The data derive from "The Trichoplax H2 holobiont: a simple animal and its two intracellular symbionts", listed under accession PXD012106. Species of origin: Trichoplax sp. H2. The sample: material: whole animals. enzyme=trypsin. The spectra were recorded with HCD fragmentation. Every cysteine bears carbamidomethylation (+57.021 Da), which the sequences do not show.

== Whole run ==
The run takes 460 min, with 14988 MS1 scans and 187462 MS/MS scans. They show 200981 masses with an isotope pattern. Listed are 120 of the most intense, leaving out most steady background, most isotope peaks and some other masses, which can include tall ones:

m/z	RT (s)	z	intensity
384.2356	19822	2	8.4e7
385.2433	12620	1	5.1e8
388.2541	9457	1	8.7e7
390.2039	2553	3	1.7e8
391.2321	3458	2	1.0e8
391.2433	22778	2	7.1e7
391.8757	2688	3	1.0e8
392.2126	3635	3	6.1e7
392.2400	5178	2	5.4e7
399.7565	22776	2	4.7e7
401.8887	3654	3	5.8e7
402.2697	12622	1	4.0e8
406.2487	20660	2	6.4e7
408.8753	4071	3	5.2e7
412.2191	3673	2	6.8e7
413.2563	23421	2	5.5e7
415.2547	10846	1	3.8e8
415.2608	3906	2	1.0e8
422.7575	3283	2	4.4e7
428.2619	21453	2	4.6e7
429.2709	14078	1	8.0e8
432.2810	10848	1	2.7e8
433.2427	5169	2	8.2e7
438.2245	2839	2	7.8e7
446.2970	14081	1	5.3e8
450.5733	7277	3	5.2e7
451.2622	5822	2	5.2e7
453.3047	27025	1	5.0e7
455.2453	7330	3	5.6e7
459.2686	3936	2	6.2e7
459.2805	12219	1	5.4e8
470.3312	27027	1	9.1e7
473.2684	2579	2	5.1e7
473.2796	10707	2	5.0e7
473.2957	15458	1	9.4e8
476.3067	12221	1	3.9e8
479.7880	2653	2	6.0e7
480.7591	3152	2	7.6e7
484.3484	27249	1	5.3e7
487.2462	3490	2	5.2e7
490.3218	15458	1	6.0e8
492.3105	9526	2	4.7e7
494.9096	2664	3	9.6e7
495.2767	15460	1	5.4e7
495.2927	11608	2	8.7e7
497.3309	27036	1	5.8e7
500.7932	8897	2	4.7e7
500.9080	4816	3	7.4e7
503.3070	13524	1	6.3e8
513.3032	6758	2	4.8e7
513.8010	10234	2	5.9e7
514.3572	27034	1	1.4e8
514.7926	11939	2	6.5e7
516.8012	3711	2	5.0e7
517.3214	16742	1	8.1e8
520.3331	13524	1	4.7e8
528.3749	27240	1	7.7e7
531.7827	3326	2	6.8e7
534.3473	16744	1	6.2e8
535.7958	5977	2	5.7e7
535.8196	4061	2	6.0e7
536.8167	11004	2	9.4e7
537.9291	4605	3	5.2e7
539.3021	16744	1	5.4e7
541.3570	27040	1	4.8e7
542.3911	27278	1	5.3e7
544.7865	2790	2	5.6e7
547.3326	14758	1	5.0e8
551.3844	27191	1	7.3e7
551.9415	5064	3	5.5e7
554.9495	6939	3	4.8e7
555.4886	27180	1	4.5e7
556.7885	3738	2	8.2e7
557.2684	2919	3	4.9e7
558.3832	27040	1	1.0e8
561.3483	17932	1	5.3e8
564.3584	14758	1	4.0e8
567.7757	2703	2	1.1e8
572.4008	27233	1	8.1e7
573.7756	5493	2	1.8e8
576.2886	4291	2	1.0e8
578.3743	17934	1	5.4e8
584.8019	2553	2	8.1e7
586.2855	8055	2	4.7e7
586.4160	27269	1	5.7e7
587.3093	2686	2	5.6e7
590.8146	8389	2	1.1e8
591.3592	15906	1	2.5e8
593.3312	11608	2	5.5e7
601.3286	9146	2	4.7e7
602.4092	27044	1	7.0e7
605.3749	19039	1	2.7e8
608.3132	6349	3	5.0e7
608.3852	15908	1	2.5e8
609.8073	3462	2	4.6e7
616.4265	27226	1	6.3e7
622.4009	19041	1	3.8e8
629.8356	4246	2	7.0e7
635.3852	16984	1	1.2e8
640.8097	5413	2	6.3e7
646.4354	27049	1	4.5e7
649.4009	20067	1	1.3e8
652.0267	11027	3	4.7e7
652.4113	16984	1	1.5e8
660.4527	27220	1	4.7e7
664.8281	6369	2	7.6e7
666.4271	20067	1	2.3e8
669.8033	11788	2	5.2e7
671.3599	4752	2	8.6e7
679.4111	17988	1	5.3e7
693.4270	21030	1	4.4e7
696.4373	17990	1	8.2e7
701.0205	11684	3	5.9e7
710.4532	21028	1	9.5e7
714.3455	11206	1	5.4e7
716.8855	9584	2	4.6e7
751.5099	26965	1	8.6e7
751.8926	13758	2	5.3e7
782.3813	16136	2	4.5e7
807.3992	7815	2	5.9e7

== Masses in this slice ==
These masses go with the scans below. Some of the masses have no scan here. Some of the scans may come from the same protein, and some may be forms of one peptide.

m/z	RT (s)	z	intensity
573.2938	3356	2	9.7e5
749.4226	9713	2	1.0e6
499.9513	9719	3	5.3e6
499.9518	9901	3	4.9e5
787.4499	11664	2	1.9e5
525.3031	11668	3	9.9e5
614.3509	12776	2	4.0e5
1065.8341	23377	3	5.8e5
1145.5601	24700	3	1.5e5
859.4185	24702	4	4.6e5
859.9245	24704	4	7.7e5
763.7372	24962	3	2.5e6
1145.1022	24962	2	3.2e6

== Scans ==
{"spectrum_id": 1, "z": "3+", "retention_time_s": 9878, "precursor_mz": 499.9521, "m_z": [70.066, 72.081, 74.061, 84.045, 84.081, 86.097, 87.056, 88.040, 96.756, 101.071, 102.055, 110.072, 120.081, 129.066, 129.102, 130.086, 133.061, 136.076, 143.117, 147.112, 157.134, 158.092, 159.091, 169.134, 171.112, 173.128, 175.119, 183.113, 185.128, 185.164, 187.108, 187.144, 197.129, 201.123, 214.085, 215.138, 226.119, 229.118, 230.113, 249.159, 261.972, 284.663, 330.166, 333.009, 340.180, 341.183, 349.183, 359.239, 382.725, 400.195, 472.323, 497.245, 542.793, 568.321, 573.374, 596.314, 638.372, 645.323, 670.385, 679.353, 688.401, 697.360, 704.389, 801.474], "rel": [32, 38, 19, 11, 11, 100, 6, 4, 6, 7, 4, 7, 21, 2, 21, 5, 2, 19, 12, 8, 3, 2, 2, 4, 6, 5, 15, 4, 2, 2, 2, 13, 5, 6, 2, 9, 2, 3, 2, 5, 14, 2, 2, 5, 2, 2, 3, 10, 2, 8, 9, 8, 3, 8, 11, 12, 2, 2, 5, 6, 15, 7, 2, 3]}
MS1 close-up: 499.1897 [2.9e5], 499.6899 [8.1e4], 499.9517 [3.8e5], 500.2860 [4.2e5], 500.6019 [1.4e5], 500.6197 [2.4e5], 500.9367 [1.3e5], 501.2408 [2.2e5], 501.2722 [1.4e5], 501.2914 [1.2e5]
What each peak is: 70.066: P immonium, 72.081: V immonium, 74.061: T immonium, 84.045: E-18 immonium, 86.097: L/I immonium, 87.056: a1, 88.040: D immonium, 102.055: E immonium, 157.134: int. LA-28, 158.092: y1-17, 169.134: int. PV-28, 173.128: int. VT-28, 175.119: y1, 183.113: int. VT-18, 185.128: int. LA, 187.144: int. TL-28, 197.129: int. PV, 201.123: int. VT, 215.138: int. TL, 229.118: int. LD, 330.166: int. TLD, 340.180: b6-18^2+, 349.183: b6^2+, 359.239: y3, 400.195: b3, 472.323: y4, 497.245: b4, 568.321: a5, 573.374: y5, 596.314: b5, 670.385: y6-18, 679.353: b6-18, 688.401: y6, 697.360: b6, 801.474: y7
Interpretation: NREPVTLDTLAIR
Conf.: confident
Source protein: Small nuclear ribonucleoprotein Sm D1 (TRIADDRAFT_55621, B3RVE2, Trichoplax adhaerens)

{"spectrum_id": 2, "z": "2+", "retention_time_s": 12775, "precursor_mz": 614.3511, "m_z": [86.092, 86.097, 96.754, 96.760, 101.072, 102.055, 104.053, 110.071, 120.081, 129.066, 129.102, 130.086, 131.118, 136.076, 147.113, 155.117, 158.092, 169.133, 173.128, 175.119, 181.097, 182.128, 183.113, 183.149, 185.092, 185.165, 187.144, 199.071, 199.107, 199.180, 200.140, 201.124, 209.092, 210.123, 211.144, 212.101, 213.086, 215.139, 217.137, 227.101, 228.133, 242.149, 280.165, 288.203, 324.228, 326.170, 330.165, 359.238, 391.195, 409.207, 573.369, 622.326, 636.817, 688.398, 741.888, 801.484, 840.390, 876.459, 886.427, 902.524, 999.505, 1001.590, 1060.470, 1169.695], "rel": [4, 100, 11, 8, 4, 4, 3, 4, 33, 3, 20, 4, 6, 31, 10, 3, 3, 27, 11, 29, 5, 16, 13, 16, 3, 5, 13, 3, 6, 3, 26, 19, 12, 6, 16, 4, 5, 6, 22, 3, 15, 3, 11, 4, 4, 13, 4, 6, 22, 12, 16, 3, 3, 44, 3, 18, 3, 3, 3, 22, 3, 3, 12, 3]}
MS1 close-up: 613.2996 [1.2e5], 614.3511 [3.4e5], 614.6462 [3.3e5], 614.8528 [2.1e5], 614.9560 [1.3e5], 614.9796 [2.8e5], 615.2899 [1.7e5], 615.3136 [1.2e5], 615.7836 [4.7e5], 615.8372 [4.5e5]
Relative to scan 1, the neutral mass is about 270.15 Da lighter. Shared peaks include scan 1's y1, y3, y5, y6 and y7. Moved by the same mass: scan 1's b4 to 227.101 (b2 here), b5 to 326.170 (b3 here).
What each peak is: 86.097: L/I immonium, 102.055: a1, 158.092: y1-17, 175.119: y1, 199.107: a2, 209.092: b2-18, 227.101: b2, 288.203: y2, 326.170: b3, 330.165: int. TLD, 359.238: y3, 409.207: b4-18, 573.369: y5, 688.398: y6, 801.484: y7, 902.524: y8, 1001.590: y9
Interpretation: EPVTLDTLAIR
Conf.: confident
Source protein: Small nuclear ribonucleoprotein Sm D1 (TRIADDRAFT_55621, B3RVE2, Trichoplax adhaerens)

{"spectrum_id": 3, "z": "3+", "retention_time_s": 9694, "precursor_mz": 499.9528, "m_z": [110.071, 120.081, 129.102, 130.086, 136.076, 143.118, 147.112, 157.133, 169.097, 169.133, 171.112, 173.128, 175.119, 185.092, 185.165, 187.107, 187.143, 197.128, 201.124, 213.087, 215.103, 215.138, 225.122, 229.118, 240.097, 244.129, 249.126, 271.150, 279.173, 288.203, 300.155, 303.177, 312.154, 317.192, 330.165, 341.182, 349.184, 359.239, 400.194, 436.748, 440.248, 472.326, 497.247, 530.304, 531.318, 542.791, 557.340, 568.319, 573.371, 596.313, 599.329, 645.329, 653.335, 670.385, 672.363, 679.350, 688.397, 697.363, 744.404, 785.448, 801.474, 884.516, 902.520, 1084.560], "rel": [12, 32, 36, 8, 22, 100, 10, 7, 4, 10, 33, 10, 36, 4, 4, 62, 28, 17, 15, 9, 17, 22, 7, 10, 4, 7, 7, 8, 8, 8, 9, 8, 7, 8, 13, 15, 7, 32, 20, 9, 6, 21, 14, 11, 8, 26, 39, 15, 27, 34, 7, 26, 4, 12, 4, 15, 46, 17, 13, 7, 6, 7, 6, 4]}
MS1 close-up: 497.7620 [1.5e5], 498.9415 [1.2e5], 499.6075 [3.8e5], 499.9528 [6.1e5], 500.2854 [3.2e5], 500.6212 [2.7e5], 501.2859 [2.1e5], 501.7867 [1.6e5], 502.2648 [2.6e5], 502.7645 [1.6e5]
The same precursor as scan 1, but 3 min earlier. The peaks in common include scan 1's b6, b6^2+, y1, y3, y4, y5, y6 and y7.
What each peak is: 175.119: y1, 249.126: b4^2+, 271.150: b2, 288.203: y2, 312.154: int. TLD-18, 330.165: int. TLD, 349.184: b6^2+, 359.239: y3, 400.194: b3, 472.326: y4, 497.247: b4, 568.319: a5, 573.371: y5, 596.313: b5, 670.385: y6-18, 679.350: b6-18, 688.397: y6, 697.363: b6, 801.474: y7, 884.516: y8-18, 902.520: y8
Interpretation: NREPVTLDTLAIR
Conf.: confident
Source protein: Small nuclear ribonucleoprotein Sm D1 (TRIADDRAFT_55621, B3RVE2, Trichoplax adhaerens)

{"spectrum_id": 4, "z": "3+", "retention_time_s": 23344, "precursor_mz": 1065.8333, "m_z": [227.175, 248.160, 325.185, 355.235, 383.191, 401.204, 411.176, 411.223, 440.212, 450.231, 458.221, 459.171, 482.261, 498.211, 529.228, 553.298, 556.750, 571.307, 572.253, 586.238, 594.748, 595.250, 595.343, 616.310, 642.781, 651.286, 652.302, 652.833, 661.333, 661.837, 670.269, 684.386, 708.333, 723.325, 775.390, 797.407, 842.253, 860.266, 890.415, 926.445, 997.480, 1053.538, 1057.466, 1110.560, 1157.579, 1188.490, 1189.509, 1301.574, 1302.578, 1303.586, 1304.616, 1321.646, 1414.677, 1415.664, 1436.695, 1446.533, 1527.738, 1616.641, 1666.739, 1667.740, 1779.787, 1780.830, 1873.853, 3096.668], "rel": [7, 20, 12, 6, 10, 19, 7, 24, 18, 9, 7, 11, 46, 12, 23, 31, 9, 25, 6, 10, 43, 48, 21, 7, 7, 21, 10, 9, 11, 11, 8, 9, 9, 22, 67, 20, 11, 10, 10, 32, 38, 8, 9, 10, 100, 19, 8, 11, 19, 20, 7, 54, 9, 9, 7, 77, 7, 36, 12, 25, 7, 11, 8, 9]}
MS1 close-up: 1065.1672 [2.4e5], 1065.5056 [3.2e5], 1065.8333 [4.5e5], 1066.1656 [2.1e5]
What each peak is: no ion series assigned
Interpretation: unassigned

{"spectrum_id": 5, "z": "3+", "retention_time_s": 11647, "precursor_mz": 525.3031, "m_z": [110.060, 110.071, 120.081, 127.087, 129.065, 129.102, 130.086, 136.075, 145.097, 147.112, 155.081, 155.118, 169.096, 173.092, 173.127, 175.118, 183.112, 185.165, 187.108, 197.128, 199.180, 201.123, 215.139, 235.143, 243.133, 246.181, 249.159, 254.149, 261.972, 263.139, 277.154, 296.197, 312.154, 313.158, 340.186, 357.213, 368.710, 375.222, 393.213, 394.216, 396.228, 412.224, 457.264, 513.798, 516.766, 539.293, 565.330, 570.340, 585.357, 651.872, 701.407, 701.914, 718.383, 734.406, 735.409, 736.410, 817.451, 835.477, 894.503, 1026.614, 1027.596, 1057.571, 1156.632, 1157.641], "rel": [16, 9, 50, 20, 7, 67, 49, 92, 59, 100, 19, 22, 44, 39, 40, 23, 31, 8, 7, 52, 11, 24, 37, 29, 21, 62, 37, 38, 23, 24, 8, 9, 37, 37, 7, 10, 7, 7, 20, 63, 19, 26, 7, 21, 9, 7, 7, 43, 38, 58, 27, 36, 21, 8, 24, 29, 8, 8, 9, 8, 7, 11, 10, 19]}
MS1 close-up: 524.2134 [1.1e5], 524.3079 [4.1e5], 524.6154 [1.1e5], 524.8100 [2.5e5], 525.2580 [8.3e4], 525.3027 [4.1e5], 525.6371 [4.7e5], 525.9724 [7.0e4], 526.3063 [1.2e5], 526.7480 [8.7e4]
What each peak is: 129.102: y1-18, 130.086: y1-17, 136.075: Y immonium, 145.097: a2, 147.112: y1, 155.081: b2-18, 173.092: b2, 246.181: y2, 254.149: b3-18, 340.186: int. PIE, 357.213: y3-18, 375.222: y3, 457.264: y8^2+, 513.798: y9^2+, 570.340: y10^2+, 585.357: y5, 651.872: y11^2+, 701.407: y12^2+, 701.914: y12^2+ isotope
Interpretation: ATVYILGRDPIEVK
Conf.: confident
Source protein: Uncharacterized protein (TRIADDRAFT_61085, B3SA00, Trichoplax adhaerens)

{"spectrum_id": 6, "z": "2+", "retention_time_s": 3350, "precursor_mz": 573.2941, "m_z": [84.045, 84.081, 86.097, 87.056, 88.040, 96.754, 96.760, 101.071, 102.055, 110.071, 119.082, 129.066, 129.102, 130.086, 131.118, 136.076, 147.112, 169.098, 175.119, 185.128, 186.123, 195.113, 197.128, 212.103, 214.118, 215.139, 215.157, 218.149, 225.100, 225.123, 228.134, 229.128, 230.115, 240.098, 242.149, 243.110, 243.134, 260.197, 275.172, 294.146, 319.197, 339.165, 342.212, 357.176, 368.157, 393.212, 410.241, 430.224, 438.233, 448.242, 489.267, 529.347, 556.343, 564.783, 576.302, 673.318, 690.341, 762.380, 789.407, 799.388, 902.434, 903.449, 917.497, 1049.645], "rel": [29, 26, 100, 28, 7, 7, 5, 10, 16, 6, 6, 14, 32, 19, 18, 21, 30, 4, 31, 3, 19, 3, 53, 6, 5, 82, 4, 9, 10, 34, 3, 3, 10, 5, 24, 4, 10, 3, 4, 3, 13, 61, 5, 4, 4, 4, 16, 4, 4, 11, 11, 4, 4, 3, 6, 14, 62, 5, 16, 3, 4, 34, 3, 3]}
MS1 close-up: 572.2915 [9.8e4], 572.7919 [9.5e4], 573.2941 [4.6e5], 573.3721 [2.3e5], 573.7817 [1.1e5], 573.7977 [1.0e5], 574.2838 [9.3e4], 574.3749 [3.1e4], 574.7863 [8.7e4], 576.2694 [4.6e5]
What each peak is: 84.045: E-18 immonium, 84.081: K-17 immonium, 86.097: L/I immonium, 87.056: N immonium, 101.071: Q immonium, 102.055: a1, 129.102: y1-18, 130.086: y1-17, 147.112: y1, 186.123: int. NV-28, 214.118: int. NV, 215.139: a2, 218.149: y2, 225.123: b2-18, 228.134: int. LN, 243.110: int. NQ, 243.134: b2, 319.197: y3, 339.165: b3-18, 357.176: b3, 430.224: y4-18, 438.233: b4-18, 448.242: y4, 564.783: prec-17^2+, 576.302: y5, 673.318: y6-17, 690.341: y6, 789.407: y7, 903.449: y8
Interpretation: ELNVNQETAK
Conf.: confident
Source protein: Uncharacterized protein (TRIADDRAFT_61085, B3SA00, Trichoplax adhaerens)

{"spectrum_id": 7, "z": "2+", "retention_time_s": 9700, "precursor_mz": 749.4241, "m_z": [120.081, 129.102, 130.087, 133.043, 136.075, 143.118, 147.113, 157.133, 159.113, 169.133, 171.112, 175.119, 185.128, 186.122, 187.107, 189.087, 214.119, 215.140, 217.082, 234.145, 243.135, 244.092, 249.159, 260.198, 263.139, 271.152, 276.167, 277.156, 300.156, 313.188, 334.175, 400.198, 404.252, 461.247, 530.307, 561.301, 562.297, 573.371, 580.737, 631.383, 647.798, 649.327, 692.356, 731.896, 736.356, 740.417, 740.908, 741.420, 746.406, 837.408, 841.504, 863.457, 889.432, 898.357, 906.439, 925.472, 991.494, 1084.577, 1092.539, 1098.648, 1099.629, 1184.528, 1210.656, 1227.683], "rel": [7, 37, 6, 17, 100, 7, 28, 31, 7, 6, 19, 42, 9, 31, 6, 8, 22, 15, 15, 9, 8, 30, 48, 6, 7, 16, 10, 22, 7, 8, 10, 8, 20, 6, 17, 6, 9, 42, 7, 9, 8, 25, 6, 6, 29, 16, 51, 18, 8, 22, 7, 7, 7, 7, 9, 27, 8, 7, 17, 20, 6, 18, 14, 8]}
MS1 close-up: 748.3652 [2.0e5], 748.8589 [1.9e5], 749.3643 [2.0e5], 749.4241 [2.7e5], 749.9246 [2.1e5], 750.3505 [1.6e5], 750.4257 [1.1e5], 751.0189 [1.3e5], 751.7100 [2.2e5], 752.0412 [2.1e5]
Same neutral mass as scan 1, at another charge, but 3 min earlier. Shared peaks include that scan's b3, y1 and y5.
What each peak is: 175.119: y1, 271.152: b2, 400.198: b3, 561.301: b10-18^2+, 573.371: y5, 740.417: prec-18^2+, 740.908: prec-17^2+, 925.472: b8, 1098.648: y10, 1210.656: b11, 1227.683: y11
Interpretation: NREPVTLDTLAIR
Conf.: fairly confident
Source protein: Small nuclear ribonucleoprotein Sm D1 (TRIADDRAFT_55621, B3RVE2, Trichoplax adhaerens)

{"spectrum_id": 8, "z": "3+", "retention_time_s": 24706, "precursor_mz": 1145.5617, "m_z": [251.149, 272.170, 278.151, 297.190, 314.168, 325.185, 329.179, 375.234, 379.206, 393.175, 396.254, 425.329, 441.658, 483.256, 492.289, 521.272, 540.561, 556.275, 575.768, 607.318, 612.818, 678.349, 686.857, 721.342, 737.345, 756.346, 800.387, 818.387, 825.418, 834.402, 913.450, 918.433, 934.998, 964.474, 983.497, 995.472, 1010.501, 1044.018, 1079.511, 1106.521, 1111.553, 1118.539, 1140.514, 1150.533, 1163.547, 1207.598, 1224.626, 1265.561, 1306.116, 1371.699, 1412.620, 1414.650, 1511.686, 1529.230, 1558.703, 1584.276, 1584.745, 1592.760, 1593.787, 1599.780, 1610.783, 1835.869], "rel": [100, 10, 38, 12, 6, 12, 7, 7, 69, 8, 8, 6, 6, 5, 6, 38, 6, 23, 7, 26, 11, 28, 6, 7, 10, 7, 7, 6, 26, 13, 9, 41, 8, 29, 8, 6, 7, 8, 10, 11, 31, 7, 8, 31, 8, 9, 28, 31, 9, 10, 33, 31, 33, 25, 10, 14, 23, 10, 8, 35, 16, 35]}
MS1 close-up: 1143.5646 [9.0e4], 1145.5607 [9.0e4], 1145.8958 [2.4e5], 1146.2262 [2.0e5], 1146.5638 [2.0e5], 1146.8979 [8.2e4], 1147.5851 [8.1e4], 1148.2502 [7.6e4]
What each peak is: 251.149: b2, 278.151: y2, 325.185: int. PGAV, 329.179: int. NLT, 379.206: b3, 393.175: y3, 492.289: b4, 521.272: y4, 556.275: b10^2+, 575.768: y10^2+, 607.318: b5, 612.818: b11^2+, 678.349: b6, 737.345: y6, 756.346: y13^2+, 800.387: b15^2+, 825.418: b7, 918.433: y17^2+, 964.474: y8, 983.497: b9, 995.472: y19-17^2+, 1079.511: y9, 1111.553: b10, 1150.533: y10, 1207.598: b11-17, 1224.626: b11, 1265.561: y11, 1371.699: b12, 1412.620: y12, 1414.650: y27^2+, 1511.686: y13, 1592.760: y30^2+, 1599.780: b15, 1610.783: y14, 1835.869: y17
Interpretation: IHQLDAFSAQLFGGNPGAVVFDADNLTDKDMK
Conf.: confident
Source protein: Uncharacterized protein (TRIADDRAFT_61085, B3SA00, Trichoplax adhaerens)

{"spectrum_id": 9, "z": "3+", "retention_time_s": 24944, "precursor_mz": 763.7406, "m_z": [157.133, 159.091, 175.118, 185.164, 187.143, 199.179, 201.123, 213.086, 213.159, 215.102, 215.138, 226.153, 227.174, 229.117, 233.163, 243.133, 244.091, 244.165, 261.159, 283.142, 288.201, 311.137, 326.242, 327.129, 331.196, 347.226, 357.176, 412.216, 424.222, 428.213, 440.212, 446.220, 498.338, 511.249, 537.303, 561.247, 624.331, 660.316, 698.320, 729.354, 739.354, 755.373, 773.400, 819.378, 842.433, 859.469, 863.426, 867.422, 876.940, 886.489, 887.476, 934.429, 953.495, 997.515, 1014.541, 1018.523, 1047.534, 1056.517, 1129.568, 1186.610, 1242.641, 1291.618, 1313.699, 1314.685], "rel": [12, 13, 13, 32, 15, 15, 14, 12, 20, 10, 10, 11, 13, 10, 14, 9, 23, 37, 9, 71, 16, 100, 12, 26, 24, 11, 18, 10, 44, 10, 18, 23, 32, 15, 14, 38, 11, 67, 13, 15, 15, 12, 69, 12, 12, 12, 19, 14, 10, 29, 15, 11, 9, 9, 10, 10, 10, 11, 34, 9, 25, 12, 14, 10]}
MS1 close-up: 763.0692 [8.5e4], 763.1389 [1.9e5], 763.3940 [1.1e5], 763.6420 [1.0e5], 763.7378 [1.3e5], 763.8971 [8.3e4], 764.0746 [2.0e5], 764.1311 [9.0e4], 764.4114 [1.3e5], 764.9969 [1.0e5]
What each peak is: 185.164: int. LV-28, 199.179: int. IL-28, 201.123: int. LD-28, 213.086: int. PD, 213.159: int. LV, 215.102: y4-17^2+, 226.153: y2-18, 227.174: int. IL, 229.117: int. LD, 233.163: int. FI-28, 244.091: int. DQ, 244.165: y2, 261.159: int. FI, 283.142: a2, 311.137: b2, 326.242: int. LLV, 327.129: int. PDN, 331.196: y3, 357.176: int. LDQ, 424.222: b3, 428.213: y4-18, 440.212: int. LPDN, 446.220: y4, 511.249: int. PDNLA, 537.303: b4, 561.247: y5, 624.331: int. PDNLAL, 660.316: y6, 773.400: y7, 863.426: b7, 876.940: y16^2+, 886.489: y8, 997.515: y9-17, 1014.541: y9, 1047.534: b9, 1129.568: y10, 1242.641: y11, 1313.699: y12
Interpretation: YFILPDNLALDQLLVDDSPK
Conf.: confident
Source protein: Small nuclear ribonucleoprotein Sm D1 (TRIADDRAFT_55621, B3RVE2, Trichoplax adhaerens)

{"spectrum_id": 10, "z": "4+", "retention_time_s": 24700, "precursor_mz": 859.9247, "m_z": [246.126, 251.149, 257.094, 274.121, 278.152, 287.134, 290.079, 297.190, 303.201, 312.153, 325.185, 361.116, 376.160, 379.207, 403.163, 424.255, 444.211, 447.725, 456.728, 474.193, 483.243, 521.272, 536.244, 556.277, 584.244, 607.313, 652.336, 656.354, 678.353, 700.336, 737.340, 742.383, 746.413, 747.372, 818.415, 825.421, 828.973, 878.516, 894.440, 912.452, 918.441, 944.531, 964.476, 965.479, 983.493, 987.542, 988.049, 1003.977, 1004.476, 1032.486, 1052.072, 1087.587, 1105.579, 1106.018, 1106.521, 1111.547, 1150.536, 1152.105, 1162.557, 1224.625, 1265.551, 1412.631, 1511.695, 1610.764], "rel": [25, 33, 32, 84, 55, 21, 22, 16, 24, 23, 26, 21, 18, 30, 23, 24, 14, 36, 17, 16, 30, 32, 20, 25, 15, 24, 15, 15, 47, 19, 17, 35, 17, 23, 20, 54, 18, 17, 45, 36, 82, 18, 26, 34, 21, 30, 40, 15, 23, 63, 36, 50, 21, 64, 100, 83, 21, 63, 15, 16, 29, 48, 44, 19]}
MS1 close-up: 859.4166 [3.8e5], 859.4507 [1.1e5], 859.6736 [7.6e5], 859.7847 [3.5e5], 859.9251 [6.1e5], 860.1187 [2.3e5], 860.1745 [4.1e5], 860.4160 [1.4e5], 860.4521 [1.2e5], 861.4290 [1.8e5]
What each peak is: 251.149: b2, 278.152: y2, 287.134: int. SAQ, 325.185: int. PGAV, 376.160: int. FGGN, 379.207: b3, 424.255: int. PGAVV, 447.725: b8-18^2+, 456.728: b8^2+, 483.243: b9-18^2+, 521.272: y4, 556.277: b10^2+, 607.313: b5, 678.353: b6, 737.340: y6, 825.421: b7, 894.440: b8-18, 912.452: b8, 918.441: y17^2+, 964.476: y8, 965.479: b9-18, 983.493: b9, 1003.977: y19^2+, 1004.476: y19^2+ isotope, 1032.486: y20^2+, 1106.018: y21^2+, 1106.521: y21^2+ isotope, 1111.547: b10, 1150.536: y10, 1162.557: y22^2+, 1224.625: b11, 1265.551: y11, 1412.631: y12, 1511.695: y13, 1610.764: y14
Interpretation: IHQLDAFSAQLFGGNPGAVVFDADNLTDKDMK with an M+2 precursor
Conf.: confident
Source protein: Uncharacterized protein (TRIADDRAFT_61085, B3SA00, Trichoplax adhaerens)

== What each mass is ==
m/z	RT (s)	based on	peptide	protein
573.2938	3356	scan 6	ELNVNQETAK	Uncharacterized protein (B3SA00)
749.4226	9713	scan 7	NREPVTLDTLAIR	Small nuclear ribonucleoprotein Sm D1 (B3RVE2)
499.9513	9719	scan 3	NREPVTLDTLAIR	Small nuclear ribonucleoprotein Sm D1 (B3RVE2)
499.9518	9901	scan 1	NREPVTLDTLAIR	Small nuclear ribonucleoprotein Sm D1 (B3RVE2)
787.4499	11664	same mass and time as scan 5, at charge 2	ATVYILGRDPIEVK	Uncharacterized protein (B3SA00)
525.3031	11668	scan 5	ATVYILGRDPIEVK	Uncharacterized protein (B3SA00)
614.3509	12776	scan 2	EPVTLDTLAIR	Small nuclear ribonucleoprotein Sm D1 (B3RVE2)
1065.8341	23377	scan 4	unknown	-
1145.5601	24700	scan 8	IHQLDAFSAQLFGGNPGAVVFDADNLTDKDMK	Uncharacterized protein (B3SA00)
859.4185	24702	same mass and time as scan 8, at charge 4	IHQLDAFSAQLFGGNPGAVVFDADNLTDKDMK	Uncharacterized protein (B3SA00)
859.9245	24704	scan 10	IHQLDAFSAQLFGGNPGAVVFDADNLTDKDMK with an M+2 precursor	Uncharacterized protein (B3SA00)
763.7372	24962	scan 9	YFILPDNLALDQLLVDDSPK	Small nuclear ribonucleoprotein Sm D1 (B3RVE2)
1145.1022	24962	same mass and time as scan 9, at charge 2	YFILPDNLALDQLLVDDSPK	Small nuclear ribonucleoprotein Sm D1 (B3RVE2)

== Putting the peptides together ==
- Scans 1, 2, 3, 7 and 9: 3 peptides of Small nuclear ribonucleoprotein Sm D1 (TRIADDRAFT_55621, B3RVE2, Trichoplax adhaerens). These scans cover residues 49-61 and 67-86 of its 130 residues.
- Scans 5, 6, 8 and 10: 3 peptides of Uncharacterized protein (TRIADDRAFT_61085, B3SA00, Trichoplax adhaerens). These scans cover residues 6-37, 180-189 and 269-282 of its 298 residues.